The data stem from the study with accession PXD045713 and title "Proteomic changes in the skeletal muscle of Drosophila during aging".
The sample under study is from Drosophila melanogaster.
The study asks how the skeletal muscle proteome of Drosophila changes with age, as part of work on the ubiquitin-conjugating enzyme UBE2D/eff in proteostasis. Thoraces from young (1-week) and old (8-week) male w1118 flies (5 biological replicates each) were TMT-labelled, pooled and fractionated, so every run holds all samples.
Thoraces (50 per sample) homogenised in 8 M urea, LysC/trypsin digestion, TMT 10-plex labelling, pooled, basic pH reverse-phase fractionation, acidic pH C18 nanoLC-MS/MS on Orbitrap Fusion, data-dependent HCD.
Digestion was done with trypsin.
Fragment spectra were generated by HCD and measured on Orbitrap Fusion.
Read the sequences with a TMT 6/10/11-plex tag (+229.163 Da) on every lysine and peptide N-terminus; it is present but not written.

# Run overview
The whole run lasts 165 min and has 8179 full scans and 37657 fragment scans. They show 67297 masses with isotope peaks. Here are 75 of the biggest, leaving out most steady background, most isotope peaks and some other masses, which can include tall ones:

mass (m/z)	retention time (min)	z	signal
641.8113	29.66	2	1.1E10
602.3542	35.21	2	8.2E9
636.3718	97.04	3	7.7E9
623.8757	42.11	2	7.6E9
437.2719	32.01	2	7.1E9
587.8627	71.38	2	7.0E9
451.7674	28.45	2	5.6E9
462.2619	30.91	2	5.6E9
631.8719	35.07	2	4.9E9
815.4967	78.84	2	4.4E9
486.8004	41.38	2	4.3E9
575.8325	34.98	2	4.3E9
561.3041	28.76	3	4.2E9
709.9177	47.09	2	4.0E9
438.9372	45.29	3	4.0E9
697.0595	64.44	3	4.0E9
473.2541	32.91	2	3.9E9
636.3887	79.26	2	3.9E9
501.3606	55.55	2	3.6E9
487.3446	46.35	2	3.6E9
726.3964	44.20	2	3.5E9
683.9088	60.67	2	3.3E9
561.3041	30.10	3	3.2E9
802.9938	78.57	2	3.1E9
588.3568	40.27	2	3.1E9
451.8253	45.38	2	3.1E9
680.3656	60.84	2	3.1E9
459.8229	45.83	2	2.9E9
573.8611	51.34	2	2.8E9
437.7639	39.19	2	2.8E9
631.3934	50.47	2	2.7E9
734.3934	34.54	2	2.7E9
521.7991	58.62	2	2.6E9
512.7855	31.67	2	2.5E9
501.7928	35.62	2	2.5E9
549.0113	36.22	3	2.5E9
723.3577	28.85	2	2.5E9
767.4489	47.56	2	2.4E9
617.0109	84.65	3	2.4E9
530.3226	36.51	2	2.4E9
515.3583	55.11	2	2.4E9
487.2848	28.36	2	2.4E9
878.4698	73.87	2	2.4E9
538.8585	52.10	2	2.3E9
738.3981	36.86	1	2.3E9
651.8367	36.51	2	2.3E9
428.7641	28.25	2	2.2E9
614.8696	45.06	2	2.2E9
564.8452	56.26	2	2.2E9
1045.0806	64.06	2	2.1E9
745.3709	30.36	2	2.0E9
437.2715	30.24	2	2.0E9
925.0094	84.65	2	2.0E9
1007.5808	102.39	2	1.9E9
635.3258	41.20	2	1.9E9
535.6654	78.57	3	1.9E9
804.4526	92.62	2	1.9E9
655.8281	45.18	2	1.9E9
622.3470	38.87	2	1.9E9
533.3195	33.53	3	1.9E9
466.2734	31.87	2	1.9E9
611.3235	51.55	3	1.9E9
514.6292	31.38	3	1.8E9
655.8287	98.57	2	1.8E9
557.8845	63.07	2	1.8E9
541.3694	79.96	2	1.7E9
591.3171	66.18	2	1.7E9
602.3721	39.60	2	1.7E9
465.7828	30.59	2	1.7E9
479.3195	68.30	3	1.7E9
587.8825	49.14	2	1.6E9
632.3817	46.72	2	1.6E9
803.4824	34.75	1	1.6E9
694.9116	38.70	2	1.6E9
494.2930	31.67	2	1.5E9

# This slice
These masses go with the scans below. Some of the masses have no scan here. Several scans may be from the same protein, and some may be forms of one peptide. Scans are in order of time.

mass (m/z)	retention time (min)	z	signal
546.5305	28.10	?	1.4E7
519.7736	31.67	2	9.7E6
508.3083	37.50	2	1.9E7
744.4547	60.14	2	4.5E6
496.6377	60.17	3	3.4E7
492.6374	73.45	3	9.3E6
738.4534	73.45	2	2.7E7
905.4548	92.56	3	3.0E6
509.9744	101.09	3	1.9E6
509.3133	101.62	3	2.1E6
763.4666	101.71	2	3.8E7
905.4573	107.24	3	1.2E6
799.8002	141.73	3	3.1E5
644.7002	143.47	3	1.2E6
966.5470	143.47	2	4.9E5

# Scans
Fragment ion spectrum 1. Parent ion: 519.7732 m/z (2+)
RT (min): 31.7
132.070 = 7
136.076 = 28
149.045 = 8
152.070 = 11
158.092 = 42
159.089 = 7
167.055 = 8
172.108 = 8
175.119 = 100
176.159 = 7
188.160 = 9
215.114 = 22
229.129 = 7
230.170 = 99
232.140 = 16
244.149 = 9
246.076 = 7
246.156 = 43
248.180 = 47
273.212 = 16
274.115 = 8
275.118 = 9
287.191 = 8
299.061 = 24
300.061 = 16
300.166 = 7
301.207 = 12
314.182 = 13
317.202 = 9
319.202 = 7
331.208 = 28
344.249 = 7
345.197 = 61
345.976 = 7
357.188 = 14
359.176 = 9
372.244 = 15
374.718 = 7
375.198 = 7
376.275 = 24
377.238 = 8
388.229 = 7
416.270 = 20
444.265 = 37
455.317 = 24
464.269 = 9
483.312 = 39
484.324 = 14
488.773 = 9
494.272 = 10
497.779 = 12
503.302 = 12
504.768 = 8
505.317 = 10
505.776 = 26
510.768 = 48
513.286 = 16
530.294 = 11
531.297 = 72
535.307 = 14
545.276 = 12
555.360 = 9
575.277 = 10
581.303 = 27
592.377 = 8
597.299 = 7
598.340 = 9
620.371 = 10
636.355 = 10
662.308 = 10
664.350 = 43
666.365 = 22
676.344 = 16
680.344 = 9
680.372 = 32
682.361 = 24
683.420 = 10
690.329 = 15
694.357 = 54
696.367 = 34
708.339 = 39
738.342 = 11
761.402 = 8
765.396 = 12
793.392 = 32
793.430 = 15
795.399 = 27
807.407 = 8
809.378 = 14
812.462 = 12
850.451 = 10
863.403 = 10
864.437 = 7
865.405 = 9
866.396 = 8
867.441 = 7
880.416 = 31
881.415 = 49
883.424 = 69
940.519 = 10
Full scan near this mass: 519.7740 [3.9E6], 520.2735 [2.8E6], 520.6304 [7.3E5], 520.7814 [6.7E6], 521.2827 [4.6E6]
ID: FSAEEAR
Match probability: 0.99
Runners-up: none
Source protein: Pre-mRNA-processing-splicing factor 8 (Prp8, A1Z8U0)
Fragment annotation: [(175.119, "y1 +R"), (246.156, "y2 +A"), (375.198, "y3 +E"), (575.277, "y5 +AE"), (662.308, "y6 +S"), (377.238, "b1 +F"), (464.269, "b2 +S"), (535.307, "b3 +A"), (664.350, "b4 +E"), (793.392, "b5 +E"), (864.437, "b6 +A"), (158.092, "y1-17"), (229.129, "y2-17"), (357.188, "y3-18"), (636.355, "a4"), (765.396, "a5"), (510.768, "p-18(2+)"), (230.170, "whole tag")]

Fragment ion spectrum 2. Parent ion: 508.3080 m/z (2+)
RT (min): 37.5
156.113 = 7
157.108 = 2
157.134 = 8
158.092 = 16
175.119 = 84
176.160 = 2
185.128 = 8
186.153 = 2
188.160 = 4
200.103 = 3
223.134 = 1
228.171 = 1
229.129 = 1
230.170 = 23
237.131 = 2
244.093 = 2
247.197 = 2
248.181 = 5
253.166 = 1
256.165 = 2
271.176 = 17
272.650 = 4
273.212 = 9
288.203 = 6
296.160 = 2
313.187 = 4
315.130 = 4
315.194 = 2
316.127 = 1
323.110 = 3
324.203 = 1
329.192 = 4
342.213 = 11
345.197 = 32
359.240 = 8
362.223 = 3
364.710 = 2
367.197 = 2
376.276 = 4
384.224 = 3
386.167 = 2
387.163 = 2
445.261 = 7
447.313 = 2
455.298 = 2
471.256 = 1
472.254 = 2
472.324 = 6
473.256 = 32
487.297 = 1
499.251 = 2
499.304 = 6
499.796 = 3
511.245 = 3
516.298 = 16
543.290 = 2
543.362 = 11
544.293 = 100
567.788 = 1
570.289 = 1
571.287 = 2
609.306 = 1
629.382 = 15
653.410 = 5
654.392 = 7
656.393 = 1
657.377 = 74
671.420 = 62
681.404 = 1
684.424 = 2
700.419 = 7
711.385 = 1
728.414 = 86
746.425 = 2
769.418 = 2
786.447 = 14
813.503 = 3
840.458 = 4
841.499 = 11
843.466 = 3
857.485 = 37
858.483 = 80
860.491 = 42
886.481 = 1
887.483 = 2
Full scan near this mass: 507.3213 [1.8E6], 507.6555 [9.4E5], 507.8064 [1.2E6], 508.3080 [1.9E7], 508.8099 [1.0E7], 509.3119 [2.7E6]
ID: DQAIALR
Match probability: 0.50
Runners-up: DQALAIR (prob. 0.50)
Source protein: General odorant-binding protein 56d (Obp56d, Q8SY61) (or a close relative)
Fragment annotation for the leading candidate: [(175.119, "y1 +R"), (288.203, "y2 +L"), (359.240, "y3 +A"), (472.324, "y4 +I"), (543.362, "y5 +A"), (671.420, "y6 +Q"), (345.197, "b1 +D"), (473.256, "b2 +Q"), (544.293, "b3 +A"), (657.377, "b4 +I"), (728.414, "b5 +A"), (841.499, "b6 +L"), (157.108, "y1-18"), (158.092, "y1-17"), (271.176, "y2-17"), (342.213, "y3-17"), (455.298, "y4-17"), (654.392, "y6-17"), (711.385, "b5-17"), (445.261, "a2"), (516.298, "a3"), (629.382, "a4"), (700.419, "a5"), (813.503, "a6"), (499.304, "p-18(2+)"), (499.796, "p-17(2+)"), (157.134, "int AI-28"), (185.128, "int AI"), (200.103, "int QA"), (256.165, "int AIA"), (313.187, "int QAI"), (384.224, "int QAIA"), (230.170, "whole tag")]

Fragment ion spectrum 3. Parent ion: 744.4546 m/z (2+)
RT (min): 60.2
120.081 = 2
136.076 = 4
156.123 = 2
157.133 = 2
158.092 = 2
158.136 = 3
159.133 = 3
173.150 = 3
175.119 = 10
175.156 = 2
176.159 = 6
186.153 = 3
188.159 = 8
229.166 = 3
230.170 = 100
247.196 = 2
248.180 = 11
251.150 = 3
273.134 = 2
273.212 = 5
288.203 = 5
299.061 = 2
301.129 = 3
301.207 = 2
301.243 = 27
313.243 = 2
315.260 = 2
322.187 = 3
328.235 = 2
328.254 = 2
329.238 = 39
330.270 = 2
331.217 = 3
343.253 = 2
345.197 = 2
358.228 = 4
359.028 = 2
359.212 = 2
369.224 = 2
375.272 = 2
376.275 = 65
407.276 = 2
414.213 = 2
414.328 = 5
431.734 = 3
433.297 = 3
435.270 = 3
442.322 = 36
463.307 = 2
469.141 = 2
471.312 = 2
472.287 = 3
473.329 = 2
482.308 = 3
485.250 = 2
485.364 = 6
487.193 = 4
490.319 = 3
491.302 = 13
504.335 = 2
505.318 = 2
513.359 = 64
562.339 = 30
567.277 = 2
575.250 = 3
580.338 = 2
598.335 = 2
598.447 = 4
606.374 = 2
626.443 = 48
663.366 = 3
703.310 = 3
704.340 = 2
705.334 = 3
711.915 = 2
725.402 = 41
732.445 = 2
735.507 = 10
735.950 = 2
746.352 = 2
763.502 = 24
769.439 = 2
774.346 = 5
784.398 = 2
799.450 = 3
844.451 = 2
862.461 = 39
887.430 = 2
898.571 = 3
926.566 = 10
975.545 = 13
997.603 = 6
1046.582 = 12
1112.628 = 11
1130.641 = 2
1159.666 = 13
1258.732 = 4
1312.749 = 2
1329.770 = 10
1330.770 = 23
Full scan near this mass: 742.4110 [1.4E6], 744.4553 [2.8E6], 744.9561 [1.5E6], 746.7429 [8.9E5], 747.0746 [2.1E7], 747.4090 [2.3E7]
ID: VLALHYADK
Match probability: 0.99
Runners-up: none
Source protein: Retrovirus-related Gag polyprotein from transposon opus (gag, Q8I7Q0)
Fragment annotation: [(376.275, "y1 +K"), (491.302, "y2 +D"), (562.339, "y3 +A"), (725.402, "y4 +Y"), (862.461, "y5 +H"), (431.734, "y5(2+)"), (975.545, "y6 +L"), (1046.582, "y7 +A"), (1159.666, "y8 +L"), (580.338, "y8(2+)"), (329.238, "b1 +V"), (442.322, "b2 +L"), (513.359, "b3 +A"), (626.443, "b4 +L"), (763.502, "b5 +H"), (926.566, "b6 +Y"), (997.603, "b7 +A"), (1112.628, "b8 +D"), (844.451, "y5-18"), (301.243, "a1"), (414.328, "a2"), (485.364, "a3"), (598.447, "a4"), (735.507, "a5"), (898.571, "a6"), (251.150, "int LH"), (273.134, "int HY-28"), (301.129, "int HY"), (322.187, "int ALH"), (414.213, "int LHY"), (435.270, "int LALH"), (485.250, "int ALHY"), (487.193, "int HYAD"), (136.076, "immonium Y"), (230.170, "whole tag")]

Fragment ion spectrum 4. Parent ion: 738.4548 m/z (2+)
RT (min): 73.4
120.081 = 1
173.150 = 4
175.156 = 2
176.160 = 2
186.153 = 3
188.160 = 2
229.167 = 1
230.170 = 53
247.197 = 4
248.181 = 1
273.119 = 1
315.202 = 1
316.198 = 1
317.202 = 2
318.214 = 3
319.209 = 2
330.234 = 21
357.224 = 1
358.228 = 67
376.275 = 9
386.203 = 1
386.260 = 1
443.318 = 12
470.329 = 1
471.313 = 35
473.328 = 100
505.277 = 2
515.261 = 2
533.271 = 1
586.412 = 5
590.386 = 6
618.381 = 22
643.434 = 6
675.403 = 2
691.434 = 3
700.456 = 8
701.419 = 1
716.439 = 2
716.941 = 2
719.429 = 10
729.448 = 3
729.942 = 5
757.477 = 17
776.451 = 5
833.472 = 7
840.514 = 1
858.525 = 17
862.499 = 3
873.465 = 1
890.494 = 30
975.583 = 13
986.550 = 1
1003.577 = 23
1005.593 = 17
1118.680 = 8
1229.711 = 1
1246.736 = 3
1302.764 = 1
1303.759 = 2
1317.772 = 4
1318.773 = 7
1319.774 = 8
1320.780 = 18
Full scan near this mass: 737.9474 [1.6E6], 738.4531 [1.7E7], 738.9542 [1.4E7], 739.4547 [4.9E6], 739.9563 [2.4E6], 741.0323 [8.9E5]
ID: QIFTGGGLPK
Match probability: 0.99
Runners-up: none
Source protein: Small ribosomal subunit protein mS29 (mRpS29, Q9W253)
Fragment annotation: [(376.275, "y1 +K"), (473.328, "y2 +P"), (586.412, "y3 +L"), (643.434, "y4 +G"), (700.456, "y5 +G"), (757.477, "y6 +G"), (858.525, "y7 +T"), (1005.593, "y8 +F"), (1118.680, "y9 +I"), (358.228, "b1 +Q"), (471.313, "b2 +I"), (618.381, "b3 +F"), (719.429, "b4 +T"), (776.451, "b5 +G"), (833.472, "b6 +G"), (890.494, "b7 +G"), (1003.577, "b8 +L"), (840.514, "y7-18"), (701.419, "b4-18"), (873.465, "b7-17"), (986.550, "b8-17"), (330.234, "a1"), (443.318, "a2"), (590.386, "a3"), (691.434, "a4"), (862.499, "a7"), (975.583, "a8"), (729.448, "p-18(2+)"), (729.942, "p-17(2+)"), (273.119, "int TGGG"), (120.081, "immonium F"), (230.170, "whole tag")]

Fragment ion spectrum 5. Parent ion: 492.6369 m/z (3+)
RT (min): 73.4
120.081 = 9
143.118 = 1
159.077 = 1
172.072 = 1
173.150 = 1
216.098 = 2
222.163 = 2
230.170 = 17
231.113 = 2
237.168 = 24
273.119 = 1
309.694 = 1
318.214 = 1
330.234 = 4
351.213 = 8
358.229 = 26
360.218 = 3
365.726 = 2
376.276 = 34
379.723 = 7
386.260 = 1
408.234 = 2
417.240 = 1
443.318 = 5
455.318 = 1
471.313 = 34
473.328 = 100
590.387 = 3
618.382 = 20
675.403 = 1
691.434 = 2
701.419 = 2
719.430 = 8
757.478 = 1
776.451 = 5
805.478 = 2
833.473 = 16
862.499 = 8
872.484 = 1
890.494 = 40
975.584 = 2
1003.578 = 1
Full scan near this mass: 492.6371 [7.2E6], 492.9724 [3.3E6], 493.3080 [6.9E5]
The same neutral mass as scan 4, at another charge and at about the same time. Recurring here: that scan's b4, b5, b6, b7, b8, y1, y2 and y6.
ID: QIFTGGGLPK
Match probability: 0.99
Runners-up: none
Source protein: Small ribosomal subunit protein mS29 (mRpS29, Q9W253)
Fragment annotation: [(376.276, "y1 +K"), (473.328, "y2 +P"), (237.168, "y2(2+)"), (757.478, "y6"), (358.229, "b1 +Q"), (471.313, "b2 +I"), (618.382, "b3 +F"), (719.430, "b4 +T"), (776.451, "b5 +G"), (833.473, "b6 +G"), (890.494, "b7 +G"), (1003.578, "b8 +L"), (455.318, "y2-18"), (701.419, "b4-18"), (872.484, "b7-18"), (330.234, "a1"), (443.318, "a2"), (590.387, "a3"), (691.434, "a4"), (805.478, "a6"), (862.499, "a7"), (975.584, "a8"), (159.077, "int TG"), (172.072, "int GGG"), (216.098, "int TGG"), (273.119, "int TGGG"), (120.081, "immonium F"), (230.170, "whole tag")]

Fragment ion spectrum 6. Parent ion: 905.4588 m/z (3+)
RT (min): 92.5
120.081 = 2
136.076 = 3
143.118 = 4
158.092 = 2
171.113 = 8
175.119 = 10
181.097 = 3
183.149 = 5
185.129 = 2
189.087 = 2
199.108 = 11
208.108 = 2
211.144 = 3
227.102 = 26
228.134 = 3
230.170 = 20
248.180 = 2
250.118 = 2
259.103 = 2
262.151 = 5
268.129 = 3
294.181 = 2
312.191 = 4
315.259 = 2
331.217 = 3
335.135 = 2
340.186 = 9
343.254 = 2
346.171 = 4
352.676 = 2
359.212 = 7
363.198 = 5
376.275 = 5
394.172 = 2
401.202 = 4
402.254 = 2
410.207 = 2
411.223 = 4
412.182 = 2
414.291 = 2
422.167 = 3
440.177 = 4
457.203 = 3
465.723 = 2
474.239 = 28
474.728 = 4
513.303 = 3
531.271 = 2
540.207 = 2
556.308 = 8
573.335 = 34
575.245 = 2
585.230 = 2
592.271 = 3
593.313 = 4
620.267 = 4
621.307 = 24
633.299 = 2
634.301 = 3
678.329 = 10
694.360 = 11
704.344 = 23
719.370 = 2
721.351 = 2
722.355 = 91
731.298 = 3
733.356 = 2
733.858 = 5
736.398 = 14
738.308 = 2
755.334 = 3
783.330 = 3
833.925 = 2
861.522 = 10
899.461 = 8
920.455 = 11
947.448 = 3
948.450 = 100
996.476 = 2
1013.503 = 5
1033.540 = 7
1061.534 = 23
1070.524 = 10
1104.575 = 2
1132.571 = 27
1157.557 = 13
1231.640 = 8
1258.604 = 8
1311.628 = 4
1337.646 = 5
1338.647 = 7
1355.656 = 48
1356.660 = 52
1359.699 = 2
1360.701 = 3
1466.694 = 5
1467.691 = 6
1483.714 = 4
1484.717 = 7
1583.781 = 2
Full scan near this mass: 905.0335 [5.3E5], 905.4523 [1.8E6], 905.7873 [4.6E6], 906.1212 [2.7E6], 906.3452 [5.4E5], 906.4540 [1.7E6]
ID: EDFTPELAVQPTSGNYYPITSR
Match probability: 0.99
Runners-up: none
Source protein: Alpha-mannosidase (LManV, Q9VLI0)
Fragment annotation: [(175.119, "y1 +R"), (262.151, "y2 +S"), (363.198, "y3 +T"), (573.335, "y5 +PI"), (736.398, "y6 +Y"), (899.461, "y7 +Y"), (1013.503, "y8 +N"), (1070.524, "y9 +G"), (1157.557, "y10 +S"), (1258.604, "y11 +T"), (1355.656, "y12 +P"), (678.329, "y12(2+)"), (1483.714, "y13 +Q"), (359.212, "b1 +E"), (474.239, "b2 +D"), (621.307, "b3 +F"), (722.355, "b4 +T"), (948.450, "b6 +PE"), (1061.534, "b7 +L"), (1132.571, "b8 +A"), (1231.640, "b9 +V"), (1359.699, "b10 +Q"), (158.092, "y1-17"), (346.171, "y3-17"), (556.308, "y5-17"), (719.370, "y6-17"), (996.476, "y8-17"), (1337.646, "y12-18"), (1466.694, "y13-17"), (733.356, "y13-18(2+)"), (704.344, "b4-18"), (331.217, "a1"), (593.313, "a3"), (694.360, "a4"), (920.455, "a6"), (1033.540, "a7"), (1104.575, "a8"), (143.118, "int AV-28"), (171.113, "int AV"), (181.097, "int TP-18"), (183.149, "int PI-28"), (185.129, "int LA"), (189.087, "int TS"), (199.108, "int TP"), (211.144, "int PI"), (227.102, "int PE"), (228.134, "int VQ"), (259.103, "int SGN"), (294.181, "int PIT-18"), (312.191, "int PIT"), (335.135, "int GNY"), (340.186, "int PEL"), (411.223, "int PELA"), (422.167, "int SGNY"), (457.203, "int PTSGN"), (620.267, "int PTSGNY"), (120.081, "immonium F"), (136.076, "immonium Y"), (230.170, "whole tag"), (1338.647, "y12-18 13C"), (1356.660, "y12 13C"), (1360.701, "b10 13C"), (1467.691, "y13-17 13C"), (1484.717, "y13 13C")]

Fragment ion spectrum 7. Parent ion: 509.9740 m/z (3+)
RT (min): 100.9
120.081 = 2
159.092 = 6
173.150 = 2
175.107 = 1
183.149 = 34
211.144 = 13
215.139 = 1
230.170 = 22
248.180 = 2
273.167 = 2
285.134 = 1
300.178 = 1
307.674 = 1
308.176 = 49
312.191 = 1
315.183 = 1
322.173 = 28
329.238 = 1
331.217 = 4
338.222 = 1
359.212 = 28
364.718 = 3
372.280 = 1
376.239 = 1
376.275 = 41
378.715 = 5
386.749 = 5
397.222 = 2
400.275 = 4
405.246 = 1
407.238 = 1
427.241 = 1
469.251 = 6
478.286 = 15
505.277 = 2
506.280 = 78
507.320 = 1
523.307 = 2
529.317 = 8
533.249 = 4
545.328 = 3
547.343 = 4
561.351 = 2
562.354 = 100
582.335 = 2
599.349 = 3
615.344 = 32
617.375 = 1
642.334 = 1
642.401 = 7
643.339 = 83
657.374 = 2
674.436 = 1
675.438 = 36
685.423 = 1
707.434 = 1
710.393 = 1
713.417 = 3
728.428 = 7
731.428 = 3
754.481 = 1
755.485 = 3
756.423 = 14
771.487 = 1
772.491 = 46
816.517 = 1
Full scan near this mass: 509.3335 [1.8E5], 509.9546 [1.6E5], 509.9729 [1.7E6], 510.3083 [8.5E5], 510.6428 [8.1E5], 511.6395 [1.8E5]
ID: EFHLPLWK
Match probability: 0.99
Runners-up: none
Source protein: Alpha-mannosidase (LManV, Q9VLI0)
Fragment annotation: [(376.275, "y1 +K"), (562.354, "y2 +W"), (675.438, "y3 +L"), (338.222, "y3(2+)"), (772.491, "y4 +P"), (386.749, "y4(2+)"), (359.212, "b1 +E"), (506.280, "b2 +F"), (643.339, "b3 +H"), (322.173, "b3(2+)"), (756.423, "b4 +L"), (378.715, "b4(2+)"), (427.241, "b5(2+) +P"), (545.328, "y2-17"), (273.167, "y2-17(2+)"), (754.481, "y4-18"), (331.217, "a1"), (478.286, "a2"), (615.344, "a3"), (728.428, "a4"), (183.149, "int LP-28"), (211.144, "int LP"), (285.134, "int FH"), (397.222, "int PLW"), (120.081, "immonium F"), (159.092, "immonium W"), (230.170, "whole tag")]

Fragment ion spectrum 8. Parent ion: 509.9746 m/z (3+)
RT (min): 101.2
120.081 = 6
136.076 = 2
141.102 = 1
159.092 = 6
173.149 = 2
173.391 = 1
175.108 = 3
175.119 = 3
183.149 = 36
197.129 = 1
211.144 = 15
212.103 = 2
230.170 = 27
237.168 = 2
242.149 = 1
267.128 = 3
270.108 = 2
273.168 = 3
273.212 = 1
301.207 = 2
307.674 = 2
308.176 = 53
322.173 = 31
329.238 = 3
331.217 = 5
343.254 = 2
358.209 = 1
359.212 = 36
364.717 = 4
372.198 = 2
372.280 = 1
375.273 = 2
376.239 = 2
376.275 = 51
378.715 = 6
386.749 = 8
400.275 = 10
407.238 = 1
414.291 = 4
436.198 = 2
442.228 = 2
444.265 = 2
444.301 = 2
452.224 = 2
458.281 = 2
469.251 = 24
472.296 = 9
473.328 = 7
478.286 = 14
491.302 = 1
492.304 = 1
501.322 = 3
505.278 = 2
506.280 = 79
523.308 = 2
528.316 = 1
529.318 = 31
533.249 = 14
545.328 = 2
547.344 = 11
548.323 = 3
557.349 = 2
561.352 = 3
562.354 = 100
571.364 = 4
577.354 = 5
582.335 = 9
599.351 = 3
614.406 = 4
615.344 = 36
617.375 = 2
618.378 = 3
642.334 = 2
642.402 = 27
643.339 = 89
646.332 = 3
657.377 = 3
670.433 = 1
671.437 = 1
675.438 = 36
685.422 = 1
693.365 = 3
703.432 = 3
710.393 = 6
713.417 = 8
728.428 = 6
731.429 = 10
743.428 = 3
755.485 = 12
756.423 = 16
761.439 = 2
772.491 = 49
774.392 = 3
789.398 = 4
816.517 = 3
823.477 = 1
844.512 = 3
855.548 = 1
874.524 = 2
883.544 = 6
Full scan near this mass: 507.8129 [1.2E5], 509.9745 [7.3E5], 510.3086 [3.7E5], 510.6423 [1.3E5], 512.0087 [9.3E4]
The same precursor as scan 7 and at about the same time. Recurring here: that scan's b3(2+), b4, b4(2+), y1, y2, y3, y4 and y4(2+).
ID: EFHLPLWK
Match probability: 0.99
Runners-up: none
Source protein: Alpha-mannosidase (LManV, Q9VLI0)
Fragment annotation: [(376.275, "y1 +K"), (562.354, "y2 +W"), (675.438, "y3 +L"), (772.491, "y4 +P"), (386.749, "y4(2+)"), (359.212, "b1 +E"), (506.280, "b2 +F"), (643.339, "b3 +H"), (322.173, "b3(2+)"), (756.423, "b4 +L"), (378.715, "b4(2+)"), (545.328, "y2-17"), (273.168, "y2-17(2+)"), (331.217, "a1"), (478.286, "a2"), (615.344, "a3"), (728.428, "a4"), (183.149, "int LP-28"), (211.144, "int LP"), (120.081, "immonium F"), (159.092, "immonium W"), (230.170, "whole tag")]

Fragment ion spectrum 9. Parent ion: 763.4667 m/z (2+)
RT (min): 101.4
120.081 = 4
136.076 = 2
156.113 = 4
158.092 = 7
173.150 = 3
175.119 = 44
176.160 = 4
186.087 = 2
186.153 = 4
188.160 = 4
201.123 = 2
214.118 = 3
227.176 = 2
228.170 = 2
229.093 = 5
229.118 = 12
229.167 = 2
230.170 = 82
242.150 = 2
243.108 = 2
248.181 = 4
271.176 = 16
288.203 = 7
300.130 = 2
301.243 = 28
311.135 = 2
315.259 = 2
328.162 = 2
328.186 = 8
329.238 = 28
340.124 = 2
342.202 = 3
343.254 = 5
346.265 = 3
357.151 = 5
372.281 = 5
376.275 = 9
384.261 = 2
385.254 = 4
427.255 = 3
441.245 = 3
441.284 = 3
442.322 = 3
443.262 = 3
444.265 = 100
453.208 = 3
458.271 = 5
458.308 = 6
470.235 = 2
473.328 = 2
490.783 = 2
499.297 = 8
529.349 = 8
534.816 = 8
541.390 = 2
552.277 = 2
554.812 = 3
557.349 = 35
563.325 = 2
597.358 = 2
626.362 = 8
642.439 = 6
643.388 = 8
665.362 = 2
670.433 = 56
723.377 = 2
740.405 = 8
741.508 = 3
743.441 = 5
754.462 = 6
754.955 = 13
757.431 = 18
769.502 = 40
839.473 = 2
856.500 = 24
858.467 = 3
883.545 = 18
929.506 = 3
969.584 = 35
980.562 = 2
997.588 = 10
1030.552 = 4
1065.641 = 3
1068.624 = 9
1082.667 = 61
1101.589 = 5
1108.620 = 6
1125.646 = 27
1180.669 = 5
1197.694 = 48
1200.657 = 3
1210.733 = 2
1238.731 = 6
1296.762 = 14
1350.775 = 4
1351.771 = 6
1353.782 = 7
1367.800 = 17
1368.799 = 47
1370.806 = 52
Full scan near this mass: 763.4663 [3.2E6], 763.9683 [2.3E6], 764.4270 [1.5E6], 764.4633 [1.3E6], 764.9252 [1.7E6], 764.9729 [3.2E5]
ID: VDILVNNAGILR
Match probability: 0.99
Runners-up: none
Source protein: Peroxisomal multifunctional enzyme type 2 (Mfe2, Q9VXJ0)
Fragment annotation: [(175.119, "y1 +R"), (288.203, "y2 +L"), (458.308, "y4 +GI"), (529.349, "y5 +A"), (643.388, "y6 +N"), (757.431, "y7 +N"), (856.500, "y8 +V"), (969.584, "y9 +L"), (1082.667, "y10 +I"), (1197.694, "y11 +D"), (329.238, "b1 +V"), (444.265, "b2 +D"), (557.349, "b3 +I"), (670.433, "b4 +L"), (769.502, "b5 +V"), (883.545, "b6 +N"), (997.588, "b7 +N"), (1068.624, "b8 +A"), (1125.646, "b9 +G"), (1238.731, "b10 +I"), (158.092, "y1-17"), (271.176, "y2-17"), (384.261, "y3-17"), (441.284, "y4-17"), (626.362, "y6-17"), (740.405, "y7-17"), (839.473, "y8-17"), (1065.641, "y10-17"), (1180.669, "y11-17"), (980.562, "b7-17"), (1108.620, "b9-17"), (301.243, "a1"), (642.439, "a4"), (741.508, "a5"), (1210.733, "a10"), (754.462, "p-18(2+)"), (754.955, "p-17(2+)"), (186.087, "int NA"), (201.123, "int DI-28"), (214.118, "int VN"), (227.176, "int IL"), (229.093, "int NN"), (229.118, "int DI"), (242.150, "int AGI"), (243.108, "int NAG"), (300.130, "int NNA"), (328.162, "int VNN"), (342.202, "int DIL"), (357.151, "int NNAG"), (441.245, "int LVNN"), (230.170, "whole tag")]

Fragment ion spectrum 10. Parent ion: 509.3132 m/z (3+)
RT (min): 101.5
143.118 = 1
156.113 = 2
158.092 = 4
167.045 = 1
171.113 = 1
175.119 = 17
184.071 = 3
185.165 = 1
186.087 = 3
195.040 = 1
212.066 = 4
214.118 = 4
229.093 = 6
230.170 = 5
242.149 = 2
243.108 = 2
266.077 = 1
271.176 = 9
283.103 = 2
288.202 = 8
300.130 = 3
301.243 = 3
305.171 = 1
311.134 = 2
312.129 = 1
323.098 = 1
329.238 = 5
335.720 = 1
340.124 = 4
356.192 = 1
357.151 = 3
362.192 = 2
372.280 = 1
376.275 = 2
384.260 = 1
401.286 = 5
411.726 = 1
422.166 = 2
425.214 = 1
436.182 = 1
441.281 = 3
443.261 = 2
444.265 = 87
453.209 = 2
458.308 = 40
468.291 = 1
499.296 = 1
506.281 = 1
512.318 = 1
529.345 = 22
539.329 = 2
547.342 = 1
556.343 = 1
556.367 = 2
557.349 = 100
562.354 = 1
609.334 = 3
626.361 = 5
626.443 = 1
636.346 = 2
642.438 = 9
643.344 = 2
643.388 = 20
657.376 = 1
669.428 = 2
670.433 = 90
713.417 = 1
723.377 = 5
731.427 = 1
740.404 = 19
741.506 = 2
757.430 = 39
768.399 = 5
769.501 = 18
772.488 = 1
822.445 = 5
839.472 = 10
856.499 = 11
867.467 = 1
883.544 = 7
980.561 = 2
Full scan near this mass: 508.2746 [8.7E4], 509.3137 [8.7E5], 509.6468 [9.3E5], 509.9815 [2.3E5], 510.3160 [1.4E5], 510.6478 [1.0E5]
The same neutral mass as scan 9, at another charge and at about the same time. The peaks in common include scan 9's b6, y1, y2, y4, y5, y6, y7 and y8.
ID: VDILVNNAGILR
Match probability: 0.99
Runners-up: none
Source protein: Peroxisomal multifunctional enzyme type 2 (Mfe2, Q9VXJ0)
Fragment annotation: [(175.119, "y1 +R"), (288.202, "y2 +L"), (401.286, "y3 +I"), (458.308, "y4 +G"), (529.345, "y5 +A"), (643.388, "y6 +N"), (757.430, "y7 +N"), (856.499, "y8 +V"), (329.238, "b1 +V"), (444.265, "b2 +D"), (557.349, "b3 +I"), (670.433, "b4 +L"), (769.501, "b5 +V"), (883.544, "b6 +N"), (158.092, "y1-17"), (271.176, "y2-17"), (384.260, "y3-17"), (441.281, "y4-17"), (512.318, "y5-17"), (626.361, "y6-17"), (740.404, "y7-17"), (839.472, "y8-17"), (980.561, "b7-17"), (301.243, "a1"), (642.438, "a4"), (741.506, "a5"), (143.118, "int GI-28"), (171.113, "int GI"), (186.087, "int NA"), (214.118, "int VN"), (229.093, "int NN"), (242.149, "int AGI"), (243.108, "int NAG"), (300.130, "int NNA"), (356.192, "int NAGI"), (357.151, "int NNAG"), (230.170, "whole tag")]

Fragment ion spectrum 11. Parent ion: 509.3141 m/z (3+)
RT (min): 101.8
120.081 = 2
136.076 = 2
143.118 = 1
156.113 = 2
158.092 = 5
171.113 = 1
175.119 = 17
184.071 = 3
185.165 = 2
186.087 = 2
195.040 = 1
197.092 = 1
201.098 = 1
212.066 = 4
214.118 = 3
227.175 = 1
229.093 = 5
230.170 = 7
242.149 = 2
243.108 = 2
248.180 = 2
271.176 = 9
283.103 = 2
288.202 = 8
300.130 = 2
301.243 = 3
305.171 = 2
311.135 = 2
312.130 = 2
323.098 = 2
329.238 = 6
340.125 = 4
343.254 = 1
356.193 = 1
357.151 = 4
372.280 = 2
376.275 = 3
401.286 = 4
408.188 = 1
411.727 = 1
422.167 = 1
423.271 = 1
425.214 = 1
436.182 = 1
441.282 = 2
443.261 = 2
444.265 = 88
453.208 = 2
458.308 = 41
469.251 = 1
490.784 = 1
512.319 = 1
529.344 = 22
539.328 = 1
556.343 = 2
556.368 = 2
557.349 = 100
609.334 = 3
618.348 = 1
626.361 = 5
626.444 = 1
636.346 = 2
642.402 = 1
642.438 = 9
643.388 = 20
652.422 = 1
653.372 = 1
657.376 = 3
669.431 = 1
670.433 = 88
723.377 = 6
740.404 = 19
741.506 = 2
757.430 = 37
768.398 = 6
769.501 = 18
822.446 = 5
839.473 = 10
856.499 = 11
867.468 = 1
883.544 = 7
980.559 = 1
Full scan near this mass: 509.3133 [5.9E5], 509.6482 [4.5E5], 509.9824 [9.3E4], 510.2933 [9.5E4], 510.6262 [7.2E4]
Same neutral mass as scan 9, at another charge and at about the same time. Shared peaks include that scan's b6, y1, y2, y4, y5, y6, y7 and y8.
ID: VDILVNNAGILR
Match probability: 0.99
Runners-up: none
Source protein: Peroxisomal multifunctional enzyme type 2 (Mfe2, Q9VXJ0)
Fragment annotation: [(175.119, "y1 +R"), (288.202, "y2 +L"), (401.286, "y3 +I"), (458.308, "y4 +G"), (529.344, "y5 +A"), (643.388, "y6 +N"), (757.430, "y7 +N"), (856.499, "y8 +V"), (329.238, "b1 +V"), (444.265, "b2 +D"), (557.349, "b3 +I"), (670.433, "b4 +L"), (769.501, "b5 +V"), (883.544, "b6 +N"), (158.092, "y1-17"), (271.176, "y2-17"), (441.282, "y4-17"), (512.319, "y5-17"), (626.361, "y6-17"), (740.404, "y7-17"), (839.473, "y8-17"), (652.422, "b4-18"), (980.559, "b7-17"), (301.243, "a1"), (642.438, "a4"), (741.506, "a5"), (143.118, "int GI-28"), (171.113, "int GI"), (186.087, "int NA"), (201.098, "int NN-28"), (214.118, "int VN"), (227.175, "int IL"), (229.093, "int NN"), (242.149, "int AGI"), (243.108, "int NAG"), (300.130, "int NNA"), (356.193, "int NAGI"), (357.151, "int NNAG"), (230.170, "whole tag")]

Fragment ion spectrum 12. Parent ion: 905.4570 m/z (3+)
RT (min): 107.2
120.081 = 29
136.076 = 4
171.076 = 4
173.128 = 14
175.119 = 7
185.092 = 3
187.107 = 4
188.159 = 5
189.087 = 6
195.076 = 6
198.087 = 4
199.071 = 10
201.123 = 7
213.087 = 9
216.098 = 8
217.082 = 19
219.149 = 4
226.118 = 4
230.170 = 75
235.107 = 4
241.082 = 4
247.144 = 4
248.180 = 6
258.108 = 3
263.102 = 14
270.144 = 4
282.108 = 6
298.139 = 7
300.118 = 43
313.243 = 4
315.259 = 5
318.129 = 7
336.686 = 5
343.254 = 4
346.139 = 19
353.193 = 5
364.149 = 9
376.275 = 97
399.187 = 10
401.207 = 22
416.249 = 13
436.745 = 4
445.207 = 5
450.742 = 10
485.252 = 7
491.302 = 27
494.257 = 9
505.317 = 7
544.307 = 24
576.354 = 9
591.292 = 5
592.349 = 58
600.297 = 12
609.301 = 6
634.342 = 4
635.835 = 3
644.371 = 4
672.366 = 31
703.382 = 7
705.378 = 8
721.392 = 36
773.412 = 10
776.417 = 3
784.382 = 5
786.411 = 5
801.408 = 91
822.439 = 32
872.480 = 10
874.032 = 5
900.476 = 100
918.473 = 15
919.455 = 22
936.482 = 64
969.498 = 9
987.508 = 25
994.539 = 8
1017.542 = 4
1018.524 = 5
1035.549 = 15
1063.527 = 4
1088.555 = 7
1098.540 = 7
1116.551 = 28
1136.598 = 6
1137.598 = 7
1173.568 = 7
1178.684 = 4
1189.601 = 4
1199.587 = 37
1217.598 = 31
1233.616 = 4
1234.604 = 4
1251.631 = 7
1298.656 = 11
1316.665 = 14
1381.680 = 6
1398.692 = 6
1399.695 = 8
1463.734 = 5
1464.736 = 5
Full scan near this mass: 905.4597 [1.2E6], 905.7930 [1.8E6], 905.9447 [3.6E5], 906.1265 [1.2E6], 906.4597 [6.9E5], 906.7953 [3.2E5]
ID: WQQEVSETVFDTVNTETDK
Match probability: 0.99
Runners-up: none
Source protein: G protein-coupled receptor kinase 1 (Gprk1, P32865)
Fragment annotation: [(376.275, "y1 +K"), (491.302, "y2 +D"), (592.349, "y3 +T"), (721.392, "y4 +E"), (822.439, "y5 +T"), (936.482, "y6 +N"), (1035.549, "y7 +V"), (1136.598, "y8 +T"), (1251.631, "y9 +D"), (1398.692, "y10 +F"), (416.249, "b1 +W"), (544.307, "b2 +Q"), (672.366, "b3 +Q"), (801.408, "b4 +E"), (900.476, "b5 +V"), (987.508, "b6 +S"), (1116.551, "b7 +E"), (1217.598, "b8 +T"), (1316.665, "b9 +V"), (1463.734, "b10 +F"), (703.382, "y4-18"), (918.473, "y6-18"), (919.455, "y6-17"), (1017.542, "y7-18"), (1018.524, "y7-17"), (1233.616, "y9-18"), (1234.604, "y9-17"), (784.382, "b4-17"), (969.498, "b6-18"), (1098.540, "b7-18"), (1199.587, "b8-18"), (1298.656, "b9-18"), (644.371, "a3"), (773.412, "a4"), (872.480, "a5"), (1088.555, "a7"), (1189.601, "a8"), (173.128, "int TV-28"), (187.107, "int VS"), (189.087, "int SE-28"), (198.087, "int NT-18"), (199.071, "int SE-18"), (201.123, "int TV"), (216.098, "int NT"), (217.082, "int SE"), (219.149, "int VF-28"), (235.107, "int FD-28"), (247.144, "int VF"), (258.108, "int QE"), (263.102, "int FD"), (300.118, "int SET-18"), (318.129, "int SET"), (346.139, "int FDT-18"), (364.149, "int FDT"), (120.081, "immonium F"), (230.170, "whole tag"), (1137.598, "y8 13C"), (1399.695, "y10 13C"), (1464.736, "b10 13C")]

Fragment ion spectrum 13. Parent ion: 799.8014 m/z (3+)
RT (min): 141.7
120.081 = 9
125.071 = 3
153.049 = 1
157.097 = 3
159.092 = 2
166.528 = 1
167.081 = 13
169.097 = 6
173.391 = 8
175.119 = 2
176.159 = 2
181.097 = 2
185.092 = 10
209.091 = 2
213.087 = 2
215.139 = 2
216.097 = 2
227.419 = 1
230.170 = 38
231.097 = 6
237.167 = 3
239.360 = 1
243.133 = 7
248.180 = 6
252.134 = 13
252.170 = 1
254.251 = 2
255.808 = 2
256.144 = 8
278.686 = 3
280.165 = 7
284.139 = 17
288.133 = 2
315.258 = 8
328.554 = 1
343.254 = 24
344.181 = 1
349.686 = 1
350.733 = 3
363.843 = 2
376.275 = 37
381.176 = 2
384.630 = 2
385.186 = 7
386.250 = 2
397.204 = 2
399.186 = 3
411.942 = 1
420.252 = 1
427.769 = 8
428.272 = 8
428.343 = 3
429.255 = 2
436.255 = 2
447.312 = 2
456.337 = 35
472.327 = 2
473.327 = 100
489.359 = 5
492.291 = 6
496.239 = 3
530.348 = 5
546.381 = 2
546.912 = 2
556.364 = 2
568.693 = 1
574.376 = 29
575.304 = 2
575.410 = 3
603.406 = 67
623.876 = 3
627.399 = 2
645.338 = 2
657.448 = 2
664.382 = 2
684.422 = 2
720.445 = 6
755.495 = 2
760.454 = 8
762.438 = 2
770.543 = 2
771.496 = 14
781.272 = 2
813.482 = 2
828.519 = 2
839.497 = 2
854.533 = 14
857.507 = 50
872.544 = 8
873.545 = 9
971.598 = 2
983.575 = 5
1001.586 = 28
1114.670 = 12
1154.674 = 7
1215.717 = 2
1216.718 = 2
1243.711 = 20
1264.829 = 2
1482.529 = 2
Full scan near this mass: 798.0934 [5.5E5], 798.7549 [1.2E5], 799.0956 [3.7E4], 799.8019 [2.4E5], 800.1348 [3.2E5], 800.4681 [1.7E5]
ID: LIFPATELEPSIPWTPK
Match probability: 0.99
Runners-up: none
Source protein: Helicase with zinc finger, isoform B (Helz, Q9VUH9)
Fragment annotation: [(376.275, "y1 +K"), (473.327, "y2 +P"), (237.167, "y2(2+)"), (574.376, "y3 +T"), (760.454, "y4 +W"), (857.507, "y5 +P"), (429.255, "y5(2+)"), (1154.674, "y8 +PSI"), (343.254, "b1 +L"), (456.337, "b2 +I"), (603.406, "b3 +F"), (771.496, "b5 +PA"), (872.544, "b6 +T"), (1001.586, "b7 +E"), (1114.670, "b8 +L"), (1243.711, "b9 +E"), (556.364, "y3-18"), (278.686, "y3-18(2+)"), (839.497, "y5-18"), (420.252, "y5-18(2+)"), (854.533, "b6-18"), (983.575, "b7-18"), (315.258, "a1"), (428.343, "a2"), (575.410, "a3"), (1215.717, "a9"), (157.097, "int PS-28"), (167.081, "int PS-18"), (169.097, "int PA"), (185.092, "int PS"), (213.087, "int TE-18"), (215.139, "int EL-28"), (231.097, "int TE"), (243.133, "int EL"), (256.144, "int PW-28"), (284.139, "int PW"), (288.133, "int WT"), (344.181, "int TEL"), (385.186, "int PWT"), (399.186, "int PATE"), (120.081, "immonium F"), (159.092, "immonium W"), (230.170, "whole tag"), (873.545, "b6 13C"), (1216.718, "a9 13C")]

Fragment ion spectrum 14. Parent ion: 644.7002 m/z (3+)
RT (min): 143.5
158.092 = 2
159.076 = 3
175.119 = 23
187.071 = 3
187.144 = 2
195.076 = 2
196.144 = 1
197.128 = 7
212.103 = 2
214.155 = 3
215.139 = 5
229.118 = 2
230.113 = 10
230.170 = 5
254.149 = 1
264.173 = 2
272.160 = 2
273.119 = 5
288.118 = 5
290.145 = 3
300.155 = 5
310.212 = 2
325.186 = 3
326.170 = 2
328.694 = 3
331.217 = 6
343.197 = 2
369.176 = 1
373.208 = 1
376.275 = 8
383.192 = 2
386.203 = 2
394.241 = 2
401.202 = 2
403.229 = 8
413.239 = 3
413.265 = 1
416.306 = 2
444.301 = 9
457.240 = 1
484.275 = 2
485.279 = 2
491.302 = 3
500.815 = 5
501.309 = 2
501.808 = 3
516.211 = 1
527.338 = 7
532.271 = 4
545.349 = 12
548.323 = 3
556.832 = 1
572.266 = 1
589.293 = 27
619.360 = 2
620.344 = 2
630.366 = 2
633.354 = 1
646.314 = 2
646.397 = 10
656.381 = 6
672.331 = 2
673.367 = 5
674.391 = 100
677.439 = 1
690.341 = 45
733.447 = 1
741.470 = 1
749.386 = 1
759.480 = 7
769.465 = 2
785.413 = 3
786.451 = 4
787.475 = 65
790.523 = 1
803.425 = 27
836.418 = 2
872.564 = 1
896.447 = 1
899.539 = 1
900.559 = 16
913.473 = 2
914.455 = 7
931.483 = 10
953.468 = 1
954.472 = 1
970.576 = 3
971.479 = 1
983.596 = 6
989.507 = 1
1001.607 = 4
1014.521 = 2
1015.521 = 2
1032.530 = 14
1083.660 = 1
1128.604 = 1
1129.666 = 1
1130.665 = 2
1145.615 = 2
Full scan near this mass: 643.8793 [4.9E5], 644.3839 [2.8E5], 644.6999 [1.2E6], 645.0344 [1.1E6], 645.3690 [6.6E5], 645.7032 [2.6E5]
ID: TITEILTQLTGEIDR
Match probability: 0.99
Runners-up: none
Source protein: Nuclear pore complex protein Nup88 (mbo, Q9GYU8)
Fragment annotation: [(175.119, "y1 +R"), (290.145, "y2 +D"), (403.229, "y3 +I"), (532.271, "y4 +E"), (589.293, "y5 +G"), (690.341, "y6 +T"), (803.425, "y7 +L"), (931.483, "y8 +Q"), (1032.530, "y9 +T"), (1145.615, "y10 +L"), (331.217, "b1 +T"), (444.301, "b2 +I"), (545.349, "b3 +T"), (674.391, "b4 +E"), (787.475, "b5 +I"), (900.559, "b6 +L"), (1001.607, "b7 +T"), (1129.666, "b8 +Q"), (158.092, "y1-17"), (273.119, "y2-17"), (386.203, "y3-17"), (572.266, "y5-17"), (672.331, "y6-18"), (785.413, "y7-18"), (913.473, "y8-18"), (914.455, "y8-17"), (457.240, "y8-18(2+)"), (1014.521, "y9-18"), (527.338, "b3-18"), (656.381, "b4-18"), (769.465, "b5-18"), (983.596, "b7-18"), (416.306, "a2"), (646.397, "a4"), (759.480, "a5"), (872.564, "a6"), (159.076, "int TG"), (187.071, "int GE"), (187.144, "int IT-28"), (197.128, "int IT-18"), (212.103, "int TQ-18"), (215.139, "int IT"), (229.118, "int ID"), (230.113, "int TQ"), (254.149, "int LTG-18"), (272.160, "int LTG"), (288.118, "int TGE"), (300.155, "int GEI"), (325.186, "int LTQ-18"), (343.197, "int LTQ"), (401.202, "int LTGE"), (230.170, "whole tag")]

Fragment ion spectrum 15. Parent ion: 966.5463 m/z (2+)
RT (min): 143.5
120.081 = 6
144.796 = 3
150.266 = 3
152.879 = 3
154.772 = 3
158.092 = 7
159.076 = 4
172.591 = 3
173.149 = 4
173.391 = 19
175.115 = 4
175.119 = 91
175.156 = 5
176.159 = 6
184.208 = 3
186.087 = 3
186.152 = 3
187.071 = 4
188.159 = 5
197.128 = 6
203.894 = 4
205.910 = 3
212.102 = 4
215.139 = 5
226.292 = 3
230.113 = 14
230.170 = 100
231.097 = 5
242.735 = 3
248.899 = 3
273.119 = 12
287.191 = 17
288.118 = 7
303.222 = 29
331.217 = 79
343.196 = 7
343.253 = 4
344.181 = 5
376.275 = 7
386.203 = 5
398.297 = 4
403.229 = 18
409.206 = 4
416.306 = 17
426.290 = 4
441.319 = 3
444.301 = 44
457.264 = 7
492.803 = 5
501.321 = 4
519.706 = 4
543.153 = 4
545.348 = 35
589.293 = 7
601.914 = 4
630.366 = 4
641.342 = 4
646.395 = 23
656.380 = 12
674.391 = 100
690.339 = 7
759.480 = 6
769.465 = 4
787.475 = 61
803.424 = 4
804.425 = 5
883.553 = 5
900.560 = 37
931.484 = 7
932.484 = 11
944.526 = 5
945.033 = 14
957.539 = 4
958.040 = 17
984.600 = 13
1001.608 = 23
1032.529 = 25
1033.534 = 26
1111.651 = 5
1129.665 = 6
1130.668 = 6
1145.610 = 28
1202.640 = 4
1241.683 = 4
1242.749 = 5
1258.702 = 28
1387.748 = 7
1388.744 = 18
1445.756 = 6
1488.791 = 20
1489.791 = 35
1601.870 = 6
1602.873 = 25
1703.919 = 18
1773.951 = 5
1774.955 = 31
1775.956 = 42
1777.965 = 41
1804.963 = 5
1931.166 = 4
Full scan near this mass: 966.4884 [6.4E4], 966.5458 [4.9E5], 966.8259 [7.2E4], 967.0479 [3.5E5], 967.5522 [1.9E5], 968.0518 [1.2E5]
Same neutral mass as scan 14, at another charge and at about the same time. The peaks in common include scan 14's y1, y3, y5, y6, y7, y8, y9 and y10.
ID: TITEILTQLTGEIDR
Match probability: 0.99
Runners-up: none
Source protein: Nuclear pore complex protein Nup88 (mbo, Q9GYU8)
Fragment annotation: [(175.119, "y1 +R"), (403.229, "y3 +ID"), (589.293, "y5 +GE"), (690.339, "y6 +T"), (803.424, "y7 +L"), (931.484, "y8 +Q"), (1032.529, "y9 +T"), (1145.610, "y10 +L"), (1258.702, "y11 +I"), (1387.748, "y12 +E"), (1488.791, "y13 +T"), (1601.870, "y14 +I"), (331.217, "b1 +T"), (444.301, "b2 +I"), (545.348, "b3 +T"), (674.391, "b4 +E"), (787.475, "b5 +I"), (900.560, "b6 +L"), (1001.608, "b7 +T"), (1129.665, "b8 +Q"), (1242.749, "b9 +L"), (158.092, "y1-17"), (273.119, "y2-17"), (386.203, "y3-17"), (426.290, "b2-18"), (656.380, "b4-18"), (769.465, "b5-18"), (1111.651, "b8-18"), (303.222, "a1"), (416.306, "a2"), (646.395, "a4"), (759.480, "a5"), (957.539, "p-18(2+)"), (958.040, "p-17(2+)"), (159.076, "int TG"), (187.071, "int GE"), (197.128, "int IT-18"), (212.102, "int TQ-18"), (215.139, "int IT"), (230.113, "int TQ"), (231.097, "int TE"), (288.118, "int TGE"), (343.196, "int LTQ"), (344.181, "int ITE"), (457.264, "int ITEI"), (230.170, "whole tag"), (1033.534, "y9 13C"), (1130.668, "b8 13C"), (1489.791, "y13 13C")]

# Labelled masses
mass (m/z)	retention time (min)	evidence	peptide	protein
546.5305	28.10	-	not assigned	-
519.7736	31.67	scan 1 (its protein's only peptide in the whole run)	FSAEEAR	Prp8 (rests on one peptide)
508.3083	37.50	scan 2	DQAIALR (I or L uncertain)	Obp56d (or a close relative)
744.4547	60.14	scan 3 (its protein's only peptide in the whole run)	VLALHYADK	gag (rests on one peptide)
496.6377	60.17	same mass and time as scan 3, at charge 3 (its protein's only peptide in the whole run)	VLALHYADK	gag (rests on one peptide)
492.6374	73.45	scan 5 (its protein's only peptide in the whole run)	QIFTGGGLPK	mRpS29 (rests on one peptide)
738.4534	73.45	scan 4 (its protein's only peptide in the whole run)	QIFTGGGLPK	mRpS29 (rests on one peptide)
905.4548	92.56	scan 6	EDFTPELAVQPTSGNYYPITSR	LManV
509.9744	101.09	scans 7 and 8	EFHLPLWK	LManV
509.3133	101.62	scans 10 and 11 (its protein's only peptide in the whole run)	VDILVNNAGILR	Mfe2 (rests on one peptide)
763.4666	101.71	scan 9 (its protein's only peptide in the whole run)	VDILVNNAGILR	Mfe2 (rests on one peptide)
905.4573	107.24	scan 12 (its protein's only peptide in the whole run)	WQQEVSETVFDTVNTETDK	Gprk1 (rests on one peptide)
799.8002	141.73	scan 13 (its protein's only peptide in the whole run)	LIFPATELEPSIPWTPK	Helz (rests on one peptide)
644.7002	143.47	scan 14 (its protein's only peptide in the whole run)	TITEILTQLTGEIDR	mbo (rests on one peptide)
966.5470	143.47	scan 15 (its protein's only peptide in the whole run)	TITEILTQLTGEIDR	mbo (rests on one peptide)

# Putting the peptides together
- Scans 6, 7 and 8: 2 peptides of Alpha-mannosidase (LManV, Q9VLI0). These scans cover residues 731-752 and 835-842 of its 982 residues.